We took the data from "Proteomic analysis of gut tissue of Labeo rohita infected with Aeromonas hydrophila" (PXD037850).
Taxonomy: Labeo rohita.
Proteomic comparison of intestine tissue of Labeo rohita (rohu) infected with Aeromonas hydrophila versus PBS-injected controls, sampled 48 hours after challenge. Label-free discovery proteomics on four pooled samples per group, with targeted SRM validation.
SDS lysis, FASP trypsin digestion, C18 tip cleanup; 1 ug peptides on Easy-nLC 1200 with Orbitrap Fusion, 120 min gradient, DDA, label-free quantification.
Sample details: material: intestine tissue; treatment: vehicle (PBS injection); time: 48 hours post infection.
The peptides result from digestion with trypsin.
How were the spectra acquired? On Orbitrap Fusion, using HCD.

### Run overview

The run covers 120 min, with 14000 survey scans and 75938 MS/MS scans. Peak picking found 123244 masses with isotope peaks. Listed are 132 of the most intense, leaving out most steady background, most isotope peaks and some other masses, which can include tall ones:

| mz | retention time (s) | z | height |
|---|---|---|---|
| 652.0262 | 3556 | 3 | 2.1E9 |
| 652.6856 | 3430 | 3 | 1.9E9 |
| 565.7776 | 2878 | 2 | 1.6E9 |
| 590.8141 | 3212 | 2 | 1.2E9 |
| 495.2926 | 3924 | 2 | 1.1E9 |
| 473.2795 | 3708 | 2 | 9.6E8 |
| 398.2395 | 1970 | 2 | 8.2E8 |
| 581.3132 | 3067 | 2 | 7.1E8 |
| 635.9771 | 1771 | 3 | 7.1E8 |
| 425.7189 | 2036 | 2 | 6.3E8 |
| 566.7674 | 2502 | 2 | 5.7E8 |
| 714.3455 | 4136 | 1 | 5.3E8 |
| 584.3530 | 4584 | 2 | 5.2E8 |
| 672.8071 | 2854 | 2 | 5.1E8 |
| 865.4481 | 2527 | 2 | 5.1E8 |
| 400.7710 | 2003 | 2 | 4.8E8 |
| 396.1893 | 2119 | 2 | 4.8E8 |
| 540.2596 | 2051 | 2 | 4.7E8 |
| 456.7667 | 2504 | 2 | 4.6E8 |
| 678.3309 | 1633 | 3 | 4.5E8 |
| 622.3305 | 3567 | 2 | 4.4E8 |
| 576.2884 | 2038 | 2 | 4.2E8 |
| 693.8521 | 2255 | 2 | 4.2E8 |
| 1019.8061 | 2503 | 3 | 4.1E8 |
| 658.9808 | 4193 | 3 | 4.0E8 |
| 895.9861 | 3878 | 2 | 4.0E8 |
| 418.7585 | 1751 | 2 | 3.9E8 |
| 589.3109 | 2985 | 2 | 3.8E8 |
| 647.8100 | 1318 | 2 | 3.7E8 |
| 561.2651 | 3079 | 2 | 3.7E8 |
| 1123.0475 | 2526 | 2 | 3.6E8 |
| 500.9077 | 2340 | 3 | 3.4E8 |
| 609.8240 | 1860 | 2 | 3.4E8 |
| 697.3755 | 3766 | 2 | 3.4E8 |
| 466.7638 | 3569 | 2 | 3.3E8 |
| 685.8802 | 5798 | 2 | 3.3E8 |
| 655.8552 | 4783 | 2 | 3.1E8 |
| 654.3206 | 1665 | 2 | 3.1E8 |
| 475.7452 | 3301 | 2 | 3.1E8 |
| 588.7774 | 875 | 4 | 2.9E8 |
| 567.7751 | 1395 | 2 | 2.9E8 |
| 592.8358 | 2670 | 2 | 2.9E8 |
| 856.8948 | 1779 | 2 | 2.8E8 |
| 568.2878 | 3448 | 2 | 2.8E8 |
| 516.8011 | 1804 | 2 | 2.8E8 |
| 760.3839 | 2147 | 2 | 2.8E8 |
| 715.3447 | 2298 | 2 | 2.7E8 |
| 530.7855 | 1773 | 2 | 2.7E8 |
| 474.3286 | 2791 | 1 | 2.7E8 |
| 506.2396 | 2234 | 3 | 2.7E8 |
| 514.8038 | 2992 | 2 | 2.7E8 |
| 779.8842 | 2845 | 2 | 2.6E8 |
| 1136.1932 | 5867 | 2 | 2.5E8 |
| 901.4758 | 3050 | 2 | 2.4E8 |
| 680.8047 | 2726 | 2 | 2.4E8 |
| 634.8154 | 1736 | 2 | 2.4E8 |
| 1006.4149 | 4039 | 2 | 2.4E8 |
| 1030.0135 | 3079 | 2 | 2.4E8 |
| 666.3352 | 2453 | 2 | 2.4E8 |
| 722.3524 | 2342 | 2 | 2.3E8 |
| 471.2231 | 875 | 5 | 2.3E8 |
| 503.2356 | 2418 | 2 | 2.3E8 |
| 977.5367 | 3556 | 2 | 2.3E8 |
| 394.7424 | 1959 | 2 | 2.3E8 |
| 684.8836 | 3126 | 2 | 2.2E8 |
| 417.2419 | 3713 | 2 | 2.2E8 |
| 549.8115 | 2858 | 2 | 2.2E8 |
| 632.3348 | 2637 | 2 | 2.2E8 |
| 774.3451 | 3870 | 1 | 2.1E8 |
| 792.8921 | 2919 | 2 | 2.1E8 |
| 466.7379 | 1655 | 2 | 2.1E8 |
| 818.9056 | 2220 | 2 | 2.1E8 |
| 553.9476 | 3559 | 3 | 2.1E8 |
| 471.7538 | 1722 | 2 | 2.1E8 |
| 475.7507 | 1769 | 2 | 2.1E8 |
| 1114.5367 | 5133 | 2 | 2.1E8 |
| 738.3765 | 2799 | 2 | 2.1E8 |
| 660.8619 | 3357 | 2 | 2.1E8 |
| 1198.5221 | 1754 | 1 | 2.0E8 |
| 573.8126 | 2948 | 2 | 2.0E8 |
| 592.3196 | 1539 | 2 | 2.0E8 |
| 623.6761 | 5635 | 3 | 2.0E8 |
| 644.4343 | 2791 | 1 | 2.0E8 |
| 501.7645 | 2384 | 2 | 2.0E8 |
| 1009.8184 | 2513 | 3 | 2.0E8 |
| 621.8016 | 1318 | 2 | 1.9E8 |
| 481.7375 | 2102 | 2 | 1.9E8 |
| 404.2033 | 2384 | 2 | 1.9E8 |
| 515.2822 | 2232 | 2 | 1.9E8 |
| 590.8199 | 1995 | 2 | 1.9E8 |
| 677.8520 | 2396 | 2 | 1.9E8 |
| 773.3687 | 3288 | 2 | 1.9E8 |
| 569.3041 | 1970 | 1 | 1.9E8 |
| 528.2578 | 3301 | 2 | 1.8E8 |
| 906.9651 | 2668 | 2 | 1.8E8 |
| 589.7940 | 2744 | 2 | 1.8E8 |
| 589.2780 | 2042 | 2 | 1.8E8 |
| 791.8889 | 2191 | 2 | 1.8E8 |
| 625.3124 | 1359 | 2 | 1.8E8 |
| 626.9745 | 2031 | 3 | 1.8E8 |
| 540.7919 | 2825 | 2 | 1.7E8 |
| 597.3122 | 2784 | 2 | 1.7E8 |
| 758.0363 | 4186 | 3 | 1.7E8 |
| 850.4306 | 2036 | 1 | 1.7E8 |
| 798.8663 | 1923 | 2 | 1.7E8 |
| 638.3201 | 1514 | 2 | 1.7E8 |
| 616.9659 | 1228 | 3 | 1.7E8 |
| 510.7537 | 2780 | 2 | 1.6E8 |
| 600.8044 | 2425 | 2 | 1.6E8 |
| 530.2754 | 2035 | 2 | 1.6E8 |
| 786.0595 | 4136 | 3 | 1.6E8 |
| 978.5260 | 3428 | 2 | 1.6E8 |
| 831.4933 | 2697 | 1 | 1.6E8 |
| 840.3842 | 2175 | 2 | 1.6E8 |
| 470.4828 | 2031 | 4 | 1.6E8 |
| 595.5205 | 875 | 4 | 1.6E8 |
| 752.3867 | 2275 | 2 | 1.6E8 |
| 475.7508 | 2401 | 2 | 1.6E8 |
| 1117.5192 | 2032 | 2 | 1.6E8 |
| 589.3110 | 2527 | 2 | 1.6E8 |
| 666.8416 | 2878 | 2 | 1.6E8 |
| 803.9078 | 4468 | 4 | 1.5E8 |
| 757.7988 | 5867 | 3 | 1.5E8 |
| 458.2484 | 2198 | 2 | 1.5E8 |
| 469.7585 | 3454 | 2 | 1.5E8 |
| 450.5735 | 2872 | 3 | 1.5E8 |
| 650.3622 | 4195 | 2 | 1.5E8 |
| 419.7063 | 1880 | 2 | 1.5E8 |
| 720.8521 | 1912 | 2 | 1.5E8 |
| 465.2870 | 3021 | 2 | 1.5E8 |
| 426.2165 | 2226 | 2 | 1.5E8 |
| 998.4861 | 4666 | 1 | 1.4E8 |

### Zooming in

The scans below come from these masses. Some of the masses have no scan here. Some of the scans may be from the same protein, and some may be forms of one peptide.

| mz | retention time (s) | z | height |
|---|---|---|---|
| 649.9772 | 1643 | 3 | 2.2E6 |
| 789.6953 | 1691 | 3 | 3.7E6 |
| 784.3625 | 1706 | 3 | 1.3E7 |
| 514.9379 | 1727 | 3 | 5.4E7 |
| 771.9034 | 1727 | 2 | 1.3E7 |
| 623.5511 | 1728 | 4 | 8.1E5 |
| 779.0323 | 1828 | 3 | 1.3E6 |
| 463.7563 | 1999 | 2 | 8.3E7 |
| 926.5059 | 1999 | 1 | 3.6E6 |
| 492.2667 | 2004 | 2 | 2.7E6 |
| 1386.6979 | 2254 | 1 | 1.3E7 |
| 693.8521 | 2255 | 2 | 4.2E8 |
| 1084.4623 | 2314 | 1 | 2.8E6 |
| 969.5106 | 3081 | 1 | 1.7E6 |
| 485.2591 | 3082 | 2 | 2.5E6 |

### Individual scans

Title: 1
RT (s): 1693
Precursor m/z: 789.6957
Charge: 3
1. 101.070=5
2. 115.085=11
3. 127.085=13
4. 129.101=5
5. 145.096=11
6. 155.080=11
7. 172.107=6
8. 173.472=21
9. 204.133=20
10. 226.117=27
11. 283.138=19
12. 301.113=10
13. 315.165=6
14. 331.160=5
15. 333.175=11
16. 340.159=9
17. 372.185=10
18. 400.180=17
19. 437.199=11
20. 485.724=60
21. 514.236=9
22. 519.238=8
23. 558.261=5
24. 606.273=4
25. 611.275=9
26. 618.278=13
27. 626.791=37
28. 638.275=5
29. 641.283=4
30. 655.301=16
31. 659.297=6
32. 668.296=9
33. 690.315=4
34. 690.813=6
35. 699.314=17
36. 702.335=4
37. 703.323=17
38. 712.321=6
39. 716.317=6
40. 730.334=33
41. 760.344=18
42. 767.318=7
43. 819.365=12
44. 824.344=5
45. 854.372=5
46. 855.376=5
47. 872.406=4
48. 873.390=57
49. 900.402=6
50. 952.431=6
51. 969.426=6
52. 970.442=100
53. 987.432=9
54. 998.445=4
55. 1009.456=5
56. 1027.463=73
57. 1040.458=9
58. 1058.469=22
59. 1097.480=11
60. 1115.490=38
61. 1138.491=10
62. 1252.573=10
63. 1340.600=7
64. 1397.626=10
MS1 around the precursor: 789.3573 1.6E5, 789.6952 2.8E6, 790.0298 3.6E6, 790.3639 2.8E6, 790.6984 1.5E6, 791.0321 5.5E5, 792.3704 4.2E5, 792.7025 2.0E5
Shortlist: unknown

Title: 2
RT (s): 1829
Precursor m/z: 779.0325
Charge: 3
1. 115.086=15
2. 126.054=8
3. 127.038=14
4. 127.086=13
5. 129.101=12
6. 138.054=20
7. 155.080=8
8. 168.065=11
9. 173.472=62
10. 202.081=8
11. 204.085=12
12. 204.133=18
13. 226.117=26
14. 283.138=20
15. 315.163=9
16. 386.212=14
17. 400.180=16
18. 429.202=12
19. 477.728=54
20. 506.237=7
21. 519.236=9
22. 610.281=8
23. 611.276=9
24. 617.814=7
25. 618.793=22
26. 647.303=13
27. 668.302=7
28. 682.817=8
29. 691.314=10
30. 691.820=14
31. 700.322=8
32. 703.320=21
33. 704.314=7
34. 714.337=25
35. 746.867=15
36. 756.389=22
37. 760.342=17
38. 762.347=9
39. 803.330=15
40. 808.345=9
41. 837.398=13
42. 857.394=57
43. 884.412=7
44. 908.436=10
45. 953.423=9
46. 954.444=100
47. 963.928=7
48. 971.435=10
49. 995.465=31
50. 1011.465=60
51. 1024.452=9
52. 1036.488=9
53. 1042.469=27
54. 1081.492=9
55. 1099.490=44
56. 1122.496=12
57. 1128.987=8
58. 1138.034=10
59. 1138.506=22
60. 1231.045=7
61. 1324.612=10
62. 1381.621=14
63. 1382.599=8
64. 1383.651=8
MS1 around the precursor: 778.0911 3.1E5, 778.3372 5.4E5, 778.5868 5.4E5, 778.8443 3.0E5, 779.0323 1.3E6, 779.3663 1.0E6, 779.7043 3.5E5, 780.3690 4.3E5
Shortlist:
1. GDAGVKGEP[Oxidation]GSAGPQGPPGPSGEEGK [0.75]
Source protein: Collagen alpha-2(I) chain (H4Q32_006144, A0ABQ8LQA5), if the peptide is right
Assigned peaks:
127.086: int(GP-28)
129.101: y1-18
155.080: int(GP)
204.133: y2
226.117: int(PQ)
283.138: int(GPQ)
315.163: y3-18
400.180: b5
429.202: y9^2
477.728: y10^2
506.237: y11^2
519.236: y5
610.281: y13-17^2
618.793: y13^2
647.303: y14^2
682.817: y15^2
691.314: b16^2
691.820: b16^2 isotope
703.320: y7
714.337: b8
760.342: y8
857.394: y9
884.412: b10
953.423: b11-18
954.444: y10
971.435: b11
1011.465: y11
1024.452: b12-18
1042.469: b12
1081.492: b13-18
1099.490: b13
1122.496: y12-17
1324.612: b15
1381.621: b16

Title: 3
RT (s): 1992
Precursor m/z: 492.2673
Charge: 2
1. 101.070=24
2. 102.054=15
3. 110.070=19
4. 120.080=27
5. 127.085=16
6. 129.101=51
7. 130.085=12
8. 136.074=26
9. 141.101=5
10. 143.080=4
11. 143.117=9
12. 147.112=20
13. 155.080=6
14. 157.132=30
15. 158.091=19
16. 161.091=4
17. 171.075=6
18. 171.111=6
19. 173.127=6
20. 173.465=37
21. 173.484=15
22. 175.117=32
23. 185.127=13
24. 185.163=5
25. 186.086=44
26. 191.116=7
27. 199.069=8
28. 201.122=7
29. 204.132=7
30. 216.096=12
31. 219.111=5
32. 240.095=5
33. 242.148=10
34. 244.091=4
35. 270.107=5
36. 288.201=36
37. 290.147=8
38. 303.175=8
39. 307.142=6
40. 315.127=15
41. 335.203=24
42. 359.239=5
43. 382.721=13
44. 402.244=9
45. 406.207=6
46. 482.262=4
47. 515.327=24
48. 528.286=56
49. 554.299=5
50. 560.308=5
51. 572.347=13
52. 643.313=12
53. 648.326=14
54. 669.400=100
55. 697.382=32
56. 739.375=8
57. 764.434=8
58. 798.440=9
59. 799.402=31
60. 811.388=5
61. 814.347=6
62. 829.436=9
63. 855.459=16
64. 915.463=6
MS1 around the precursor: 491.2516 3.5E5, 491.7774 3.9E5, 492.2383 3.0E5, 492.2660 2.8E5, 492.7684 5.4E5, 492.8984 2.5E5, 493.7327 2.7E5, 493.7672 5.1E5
Shortlist:
1. [Carbamidomethyl]-AGEPGLVGAR [0.85]
Source protein: Collagen alpha-2(I) chain (H4Q32_006144, A0ABQ8LQA5)
Assigned peaks:
101.070: a1
102.054: imm(E)
158.091: a2
175.117: y1
186.086: b2
303.175: y3
315.127: b3
335.203: y7^2
402.244: y4
515.327: y5
572.347: y6
669.400: y7
798.440: y8
855.459: y9

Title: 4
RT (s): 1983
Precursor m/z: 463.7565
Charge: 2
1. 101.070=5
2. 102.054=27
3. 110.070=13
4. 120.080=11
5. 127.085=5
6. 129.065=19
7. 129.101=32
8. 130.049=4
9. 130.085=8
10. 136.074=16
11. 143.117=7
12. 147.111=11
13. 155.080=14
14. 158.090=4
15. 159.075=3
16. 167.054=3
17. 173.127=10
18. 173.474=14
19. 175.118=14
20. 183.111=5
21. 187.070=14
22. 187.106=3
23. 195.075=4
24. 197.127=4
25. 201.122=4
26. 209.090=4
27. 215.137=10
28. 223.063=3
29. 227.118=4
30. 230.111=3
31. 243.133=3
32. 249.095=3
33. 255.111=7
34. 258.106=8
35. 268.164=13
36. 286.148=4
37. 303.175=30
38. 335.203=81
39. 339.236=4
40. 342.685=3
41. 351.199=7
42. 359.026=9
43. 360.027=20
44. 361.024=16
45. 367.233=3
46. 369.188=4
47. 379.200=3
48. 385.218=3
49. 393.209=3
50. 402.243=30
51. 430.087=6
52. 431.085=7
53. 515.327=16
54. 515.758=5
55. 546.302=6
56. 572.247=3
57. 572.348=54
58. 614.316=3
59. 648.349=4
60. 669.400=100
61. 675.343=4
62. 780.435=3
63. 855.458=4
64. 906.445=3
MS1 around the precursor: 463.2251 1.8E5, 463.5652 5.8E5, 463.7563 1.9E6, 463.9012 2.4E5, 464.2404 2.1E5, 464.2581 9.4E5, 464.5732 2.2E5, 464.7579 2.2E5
Relative to scan 3, the neutral mass is about 57.02 Da lighter. The peaks in common include scan 3's y1, y3, y4, y5, y6, y7, y7^2 and y9. Moved by the same mass: scan 3's b2 to 129.065, b3 to 258.106.
Shortlist:
1. AGEPGLVGAR [0.99]
Source protein: Collagen alpha-2(I) chain (H4Q32_006144, A0ABQ8LQA5)
Assigned peaks:
101.070: a2
102.054: imm(E)
127.085: int(PG-28)
129.065: b2
155.080: int(PG)
158.090: y1-17
159.075: int(GE-28)
175.118: y1
187.070: int(GE)
230.111: a3
258.106: b3
268.164: int(PGL)
286.148: y3-17
303.175: y3
335.203: y7^2
367.233: int(PGLV)
385.218: y4-17
402.243: y4
515.327: y5
572.348: y6
669.400: y7
780.435: y8-18
855.458: y9

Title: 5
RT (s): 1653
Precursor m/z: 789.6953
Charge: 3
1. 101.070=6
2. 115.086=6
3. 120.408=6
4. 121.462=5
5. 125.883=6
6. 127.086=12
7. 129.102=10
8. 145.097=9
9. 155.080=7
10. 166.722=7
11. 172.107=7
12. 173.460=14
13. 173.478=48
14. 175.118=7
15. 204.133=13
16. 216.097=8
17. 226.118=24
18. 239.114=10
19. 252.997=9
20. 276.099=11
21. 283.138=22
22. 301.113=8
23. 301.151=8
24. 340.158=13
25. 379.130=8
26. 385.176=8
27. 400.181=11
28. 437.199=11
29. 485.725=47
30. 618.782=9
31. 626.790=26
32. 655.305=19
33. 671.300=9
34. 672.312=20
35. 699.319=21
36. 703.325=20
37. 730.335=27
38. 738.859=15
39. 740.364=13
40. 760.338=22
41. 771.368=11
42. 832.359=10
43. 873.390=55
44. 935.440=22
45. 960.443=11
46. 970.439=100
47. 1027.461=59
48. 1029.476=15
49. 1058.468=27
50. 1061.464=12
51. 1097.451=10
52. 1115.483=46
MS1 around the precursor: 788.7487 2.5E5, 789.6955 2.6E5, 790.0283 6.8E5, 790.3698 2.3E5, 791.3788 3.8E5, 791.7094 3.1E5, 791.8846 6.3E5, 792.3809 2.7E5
Shortlist: unknown

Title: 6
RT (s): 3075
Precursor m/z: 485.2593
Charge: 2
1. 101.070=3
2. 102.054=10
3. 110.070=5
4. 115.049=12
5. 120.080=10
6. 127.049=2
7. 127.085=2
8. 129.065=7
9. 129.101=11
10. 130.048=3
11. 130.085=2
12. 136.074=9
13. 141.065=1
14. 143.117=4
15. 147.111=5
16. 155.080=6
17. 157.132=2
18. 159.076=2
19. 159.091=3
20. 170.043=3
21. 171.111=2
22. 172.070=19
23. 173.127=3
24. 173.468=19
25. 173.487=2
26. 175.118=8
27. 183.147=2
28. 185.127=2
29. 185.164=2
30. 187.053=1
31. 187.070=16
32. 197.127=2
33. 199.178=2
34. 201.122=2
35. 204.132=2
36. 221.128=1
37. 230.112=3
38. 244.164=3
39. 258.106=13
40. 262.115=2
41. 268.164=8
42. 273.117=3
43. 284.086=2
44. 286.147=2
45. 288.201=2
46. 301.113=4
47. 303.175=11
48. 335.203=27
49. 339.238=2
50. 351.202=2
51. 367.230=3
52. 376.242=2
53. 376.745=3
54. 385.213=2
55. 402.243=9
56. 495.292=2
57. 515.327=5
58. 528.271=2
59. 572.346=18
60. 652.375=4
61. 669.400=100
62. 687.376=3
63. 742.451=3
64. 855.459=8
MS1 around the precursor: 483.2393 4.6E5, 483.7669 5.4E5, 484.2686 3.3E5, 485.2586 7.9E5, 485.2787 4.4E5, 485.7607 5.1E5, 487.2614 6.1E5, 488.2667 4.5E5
Against scan 3, the neutral mass is about 14.02 Da lighter. Recurring here: scan 3's y1, y3, y4, y5, y6, y7, y7^2 and y9. Shifted by that mass: scan 3's b2 to 172.070, b3 to 301.113.
Shortlist:
1. [Carbamyl]-AGEPGLVGAR [0.85]
Source protein: Collagen alpha-2(I) chain (H4Q32_006144, A0ABQ8LQA5)
Assigned peaks:
101.070: int(GA-28)
102.054: imm(E)
115.049: b1
127.085: int(PG-28)
129.065: int(GA)
143.117: int(GL-28)
155.080: int(PG)
159.076: int(GE-28)
171.111: int(GL)
172.070: b2
175.118: y1
187.070: int(GE)
268.164: int(PGL)
273.117: a3
286.147: y3-17
301.113: b3
303.175: y3
335.203: y7^2
367.230: int(PGLV)
385.213: y4-17
402.243: y4
495.292: int(PGLVGA)
515.327: y5
572.346: y6
652.375: y7-17
669.400: y7
855.459: y9

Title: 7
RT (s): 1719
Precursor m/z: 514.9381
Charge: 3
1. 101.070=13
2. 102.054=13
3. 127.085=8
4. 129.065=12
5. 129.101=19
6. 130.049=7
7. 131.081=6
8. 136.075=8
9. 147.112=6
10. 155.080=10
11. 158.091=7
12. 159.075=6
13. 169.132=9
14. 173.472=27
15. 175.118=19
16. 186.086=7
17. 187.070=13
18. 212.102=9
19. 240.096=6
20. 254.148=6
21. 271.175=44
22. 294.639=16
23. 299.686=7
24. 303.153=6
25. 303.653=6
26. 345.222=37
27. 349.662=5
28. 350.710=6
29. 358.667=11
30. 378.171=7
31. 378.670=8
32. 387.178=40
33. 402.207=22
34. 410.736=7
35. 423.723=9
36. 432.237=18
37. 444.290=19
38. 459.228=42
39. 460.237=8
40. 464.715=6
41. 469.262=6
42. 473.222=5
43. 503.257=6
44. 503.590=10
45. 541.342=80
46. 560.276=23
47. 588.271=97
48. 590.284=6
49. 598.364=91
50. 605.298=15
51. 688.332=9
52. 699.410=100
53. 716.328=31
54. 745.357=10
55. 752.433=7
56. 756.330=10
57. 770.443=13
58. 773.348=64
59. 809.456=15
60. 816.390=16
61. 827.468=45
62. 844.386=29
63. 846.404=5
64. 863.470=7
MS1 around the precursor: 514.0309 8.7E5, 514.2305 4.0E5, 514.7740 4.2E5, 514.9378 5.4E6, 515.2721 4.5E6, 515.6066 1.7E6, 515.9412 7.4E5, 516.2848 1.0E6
Shortlist:
1. RGSTGEQGATGPVGLR [0.99]
Source protein: Collagen alpha-2(I) chain (H4Q32_006144, A0ABQ8LQA5)
Assigned peaks:
101.070: imm(Q)
102.054: imm(E)
127.085: int(GP-28)
129.065: int(GA)
131.081: int(TG-28)
155.080: int(GP)
158.091: y1-17
159.075: int(TG)
175.118: y1
186.086: int(QG)
187.070: int(GE)
254.148: int(GPV)
271.175: y5^2
294.639: b6^2
299.686: y6^2
345.222: y3
349.662: b7-18^2
358.667: b7^2
378.171: b8-18^2
387.178: b8^2
402.207: b4
444.290: y4
459.228: b5
469.262: y10-18^2
473.222: b10^2
541.342: y5
560.276: a6
588.271: b6
598.364: y6
688.332: a7
699.410: y7
716.328: b7
745.357: a8
752.433: y8-18
770.443: y8
773.348: b8
809.456: y9-18
816.390: a9
827.468: y9
844.386: b9

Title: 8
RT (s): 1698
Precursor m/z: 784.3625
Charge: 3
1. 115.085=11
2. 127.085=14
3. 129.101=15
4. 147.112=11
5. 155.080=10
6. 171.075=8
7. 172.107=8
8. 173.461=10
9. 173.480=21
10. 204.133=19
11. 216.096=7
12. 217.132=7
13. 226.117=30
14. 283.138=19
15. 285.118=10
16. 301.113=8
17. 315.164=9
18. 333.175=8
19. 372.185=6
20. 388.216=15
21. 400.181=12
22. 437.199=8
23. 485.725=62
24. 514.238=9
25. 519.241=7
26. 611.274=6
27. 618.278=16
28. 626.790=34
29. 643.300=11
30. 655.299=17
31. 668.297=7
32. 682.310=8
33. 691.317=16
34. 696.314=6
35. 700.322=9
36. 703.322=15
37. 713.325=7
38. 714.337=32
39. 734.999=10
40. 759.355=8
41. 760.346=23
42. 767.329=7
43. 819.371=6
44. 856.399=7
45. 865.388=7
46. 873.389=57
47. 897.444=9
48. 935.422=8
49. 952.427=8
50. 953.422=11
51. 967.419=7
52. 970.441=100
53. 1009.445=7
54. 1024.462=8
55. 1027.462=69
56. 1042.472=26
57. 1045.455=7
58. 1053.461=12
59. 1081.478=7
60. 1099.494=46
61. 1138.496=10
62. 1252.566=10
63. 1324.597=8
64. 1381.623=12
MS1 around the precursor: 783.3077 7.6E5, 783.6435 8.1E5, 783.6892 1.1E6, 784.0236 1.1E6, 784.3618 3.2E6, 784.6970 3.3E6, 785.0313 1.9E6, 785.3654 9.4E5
Shortlist:
1. GDAGVKGEP[Oxidation]GSAGPQGPP[Oxidation]GPSGEEGK [0.70]
Source protein: Collagen alpha-2(I) chain (H4Q32_006144, A0ABQ8LQA5), if the peptide is right
Assigned peaks:
127.085: int(GP-28)
129.101: y1-18
147.112: y1
155.080: int(GP)
171.075: int(P[Oxidation]G)
204.133: y2
216.096: a3
226.117: int(PQ)
283.138: int(GPQ)
301.113: b4
315.164: y3-18
333.175: y3
372.185: a5
400.181: b5
437.199: y9^2
485.725: y10^2
514.238: y11^2
519.241: y5
618.278: y13-17^2
626.790: y13^2
655.299: y14^2
682.310: b16-18^2
691.317: b16^2
703.322: y7
714.337: b8
760.346: y8
819.371: y18^2
873.389: y9
952.427: y10-18
953.422: b11-18
970.441: y10
1009.445: y11-18
1024.462: b12-18
1027.462: y11
1042.472: b12
1081.478: b13-18
1099.494: b13
1138.496: y12-17
1252.566: y13
1324.597: b15
1381.623: b16

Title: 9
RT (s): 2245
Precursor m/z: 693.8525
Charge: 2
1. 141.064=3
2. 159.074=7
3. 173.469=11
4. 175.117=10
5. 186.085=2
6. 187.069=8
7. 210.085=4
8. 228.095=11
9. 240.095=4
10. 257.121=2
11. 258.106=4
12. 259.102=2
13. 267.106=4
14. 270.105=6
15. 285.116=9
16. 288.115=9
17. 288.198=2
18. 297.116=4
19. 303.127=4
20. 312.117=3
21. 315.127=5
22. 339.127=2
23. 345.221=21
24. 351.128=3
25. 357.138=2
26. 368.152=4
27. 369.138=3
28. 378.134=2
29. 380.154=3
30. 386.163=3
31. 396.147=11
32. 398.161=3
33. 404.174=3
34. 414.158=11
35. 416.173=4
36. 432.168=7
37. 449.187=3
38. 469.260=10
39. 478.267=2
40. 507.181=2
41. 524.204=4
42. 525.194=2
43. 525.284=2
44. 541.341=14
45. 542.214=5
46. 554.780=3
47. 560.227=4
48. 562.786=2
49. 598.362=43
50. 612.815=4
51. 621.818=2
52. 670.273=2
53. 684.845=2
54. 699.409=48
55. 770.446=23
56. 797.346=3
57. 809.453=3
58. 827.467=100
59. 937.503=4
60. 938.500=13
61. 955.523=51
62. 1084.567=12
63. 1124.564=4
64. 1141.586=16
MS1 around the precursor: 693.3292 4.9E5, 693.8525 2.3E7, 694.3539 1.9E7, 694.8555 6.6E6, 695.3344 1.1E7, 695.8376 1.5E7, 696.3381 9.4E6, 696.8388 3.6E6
Against scan 7, this peptide measures about 156.10 Da lighter. The peaks in common include that scan's y1, y3, y5, y6, y7, y8 and y9. Shifted by that mass: that scan's b5 to 303.127 (b4 here), b6 to 432.168 (b5 here), b7 to 560.227 (b6 here).
Shortlist:
1. GSTGEQGATGPVGLR [0.99]
Source protein: Collagen alpha-2(I) chain (H4Q32_006144, A0ABQ8LQA5)
Assigned peaks:
141.064: int(TG-18)
159.074: int(TG)
175.117: y1
186.085: int(QG)
187.069: int(GE)
228.095: b3-18
240.095: int(EQ-18)
257.121: int(QGA)
258.106: int(EQ)
270.105: int(TGE-18)
285.116: b4-18
288.115: int(TGE)
288.198: y2
297.116: int(GEQ-18)
303.127: b4
315.127: int(GEQ)
345.221: y3
386.163: int(EQGA)
404.174: a5
414.158: b5-18
416.173: int(TGEQ)
432.168: b5
469.260: y10-18^2
478.267: y10^2
541.341: y5
542.214: b6-18
560.227: b6
562.786: y12-17^2
598.362: y6
612.815: y13-18^2
621.818: y13^2
670.273: b8-18
684.845: p-18^2
699.409: y7
770.446: y8
809.453: y9-18
827.467: y9
938.500: y10-17
955.523: y10
1084.567: y11
1124.564: y12-17
1141.586: y12

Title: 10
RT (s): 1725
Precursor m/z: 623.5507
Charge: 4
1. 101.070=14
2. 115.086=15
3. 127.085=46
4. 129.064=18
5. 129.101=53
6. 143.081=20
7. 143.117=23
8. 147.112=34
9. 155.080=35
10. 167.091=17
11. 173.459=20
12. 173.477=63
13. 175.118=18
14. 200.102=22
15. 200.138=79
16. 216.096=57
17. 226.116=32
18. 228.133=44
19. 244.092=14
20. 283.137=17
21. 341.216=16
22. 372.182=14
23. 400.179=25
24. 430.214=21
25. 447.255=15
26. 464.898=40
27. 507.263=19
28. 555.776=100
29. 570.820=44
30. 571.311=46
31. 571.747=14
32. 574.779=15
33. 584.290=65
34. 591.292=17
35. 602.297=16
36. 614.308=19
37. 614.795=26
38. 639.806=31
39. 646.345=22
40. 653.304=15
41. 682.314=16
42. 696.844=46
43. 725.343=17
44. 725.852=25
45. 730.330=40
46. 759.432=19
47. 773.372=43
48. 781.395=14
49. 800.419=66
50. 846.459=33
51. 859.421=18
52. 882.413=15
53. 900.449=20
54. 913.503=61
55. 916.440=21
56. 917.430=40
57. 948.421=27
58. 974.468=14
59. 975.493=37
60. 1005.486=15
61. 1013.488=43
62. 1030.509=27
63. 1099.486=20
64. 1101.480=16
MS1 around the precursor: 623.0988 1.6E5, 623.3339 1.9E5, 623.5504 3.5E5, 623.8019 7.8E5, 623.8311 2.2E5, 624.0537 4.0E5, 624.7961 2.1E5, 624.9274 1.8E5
Shortlist: unidentified

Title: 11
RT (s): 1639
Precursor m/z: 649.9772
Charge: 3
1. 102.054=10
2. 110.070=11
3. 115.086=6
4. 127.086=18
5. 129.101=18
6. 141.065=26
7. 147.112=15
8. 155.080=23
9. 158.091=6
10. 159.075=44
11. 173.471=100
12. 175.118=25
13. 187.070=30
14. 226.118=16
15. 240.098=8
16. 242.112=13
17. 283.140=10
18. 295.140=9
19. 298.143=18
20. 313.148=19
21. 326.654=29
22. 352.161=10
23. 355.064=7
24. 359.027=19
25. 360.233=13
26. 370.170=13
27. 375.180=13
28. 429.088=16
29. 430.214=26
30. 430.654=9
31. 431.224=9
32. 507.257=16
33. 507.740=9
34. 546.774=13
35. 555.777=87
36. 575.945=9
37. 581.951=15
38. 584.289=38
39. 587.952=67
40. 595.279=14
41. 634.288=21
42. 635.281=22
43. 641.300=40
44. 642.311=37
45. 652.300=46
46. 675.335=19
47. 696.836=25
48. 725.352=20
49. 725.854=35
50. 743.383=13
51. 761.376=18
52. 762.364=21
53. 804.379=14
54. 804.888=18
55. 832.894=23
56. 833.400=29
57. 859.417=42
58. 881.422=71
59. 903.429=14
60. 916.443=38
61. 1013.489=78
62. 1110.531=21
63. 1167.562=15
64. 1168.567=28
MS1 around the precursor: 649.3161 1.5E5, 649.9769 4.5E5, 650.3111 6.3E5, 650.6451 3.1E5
Shortlist:
1. GEPGSAGPQGPPGPSGEEGKR [0.99]
Source protein: Collagen alpha-2(I) chain (H4Q32_006144, A0ABQ8LQA5)
Assigned peaks:
102.054: imm(E)
127.086: int(PG-28)
155.080: int(PG)
158.091: y1-17
159.075: a2
175.118: y1
187.070: b2
226.118: int(PQ)
242.112: int(PGS)
283.140: int(GPQ)
313.148: int(PGSA)
360.233: y3
370.170: int(PGSAG)
430.214: y8^2
507.257: y10^2
546.774: y11-18^2
555.777: y11^2
584.289: y12^2
587.952: y19^3
635.281: b8-18
675.335: y6
696.836: y14^2
725.352: y15^2
725.854: y15^2 isotope
762.364: y7
804.379: y17^2
804.888: y17^2 isotope
832.894: y18^2
833.400: y18^2 isotope
859.417: y8
881.422: y19^2
916.443: y9
1013.489: y10
1110.531: y11
1167.562: y12

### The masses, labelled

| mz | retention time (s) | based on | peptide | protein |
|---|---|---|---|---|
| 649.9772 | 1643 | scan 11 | GEPGSAGPQGPPGPSGEEGKR | Collagen alpha-2(I) chain (A0ABQ8LQA5) |
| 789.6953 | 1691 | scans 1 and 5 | unlabelled | - |
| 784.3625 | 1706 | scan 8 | GDAGVKGEP[Oxidation]GSAGPQGPP[Oxidation]GPSGEEGK (uncertain) | Collagen alpha-2(I) chain (A0ABQ8LQA5), if the peptide is right |
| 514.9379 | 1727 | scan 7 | RGSTGEQGATGPVGLR | Collagen alpha-2(I) chain (A0ABQ8LQA5) |
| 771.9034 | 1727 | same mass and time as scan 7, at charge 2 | RGSTGEQGATGPVGLR | Collagen alpha-2(I) chain (A0ABQ8LQA5) |
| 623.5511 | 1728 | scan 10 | unlabelled | - |
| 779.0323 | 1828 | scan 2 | GDAGVKGEP[Oxidation]GSAGPQGPPGPSGEEGK (uncertain) | Collagen alpha-2(I) chain (A0ABQ8LQA5), if the peptide is right |
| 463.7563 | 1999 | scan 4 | AGEPGLVGAR | Collagen alpha-2(I) chain (A0ABQ8LQA5) |
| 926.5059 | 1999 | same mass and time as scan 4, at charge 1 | AGEPGLVGAR | Collagen alpha-2(I) chain (A0ABQ8LQA5) |
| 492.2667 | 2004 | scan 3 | [Carbamidomethyl]-AGEPGLVGAR | Collagen alpha-2(I) chain (A0ABQ8LQA5) |
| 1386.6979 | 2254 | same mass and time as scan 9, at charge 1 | GSTGEQGATGPVGLR | Collagen alpha-2(I) chain (A0ABQ8LQA5) |
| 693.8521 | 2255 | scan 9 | GSTGEQGATGPVGLR | Collagen alpha-2(I) chain (A0ABQ8LQA5) |
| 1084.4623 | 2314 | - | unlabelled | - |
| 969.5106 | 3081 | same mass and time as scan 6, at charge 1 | [Carbamyl]-AGEPGLVGAR | Collagen alpha-2(I) chain (A0ABQ8LQA5) |
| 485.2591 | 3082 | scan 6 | [Carbamyl]-AGEPGLVGAR | Collagen alpha-2(I) chain (A0ABQ8LQA5) |

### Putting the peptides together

- Scans 3, 4, 6, 7, 9 and 11: 4 peptides of Collagen alpha-2(I) chain (H4Q32_006144, A0ABQ8LQA5). These scans cover residues 356-391 and 436-445 of its 1357 residues. Scans 2 and 8 may belong here too.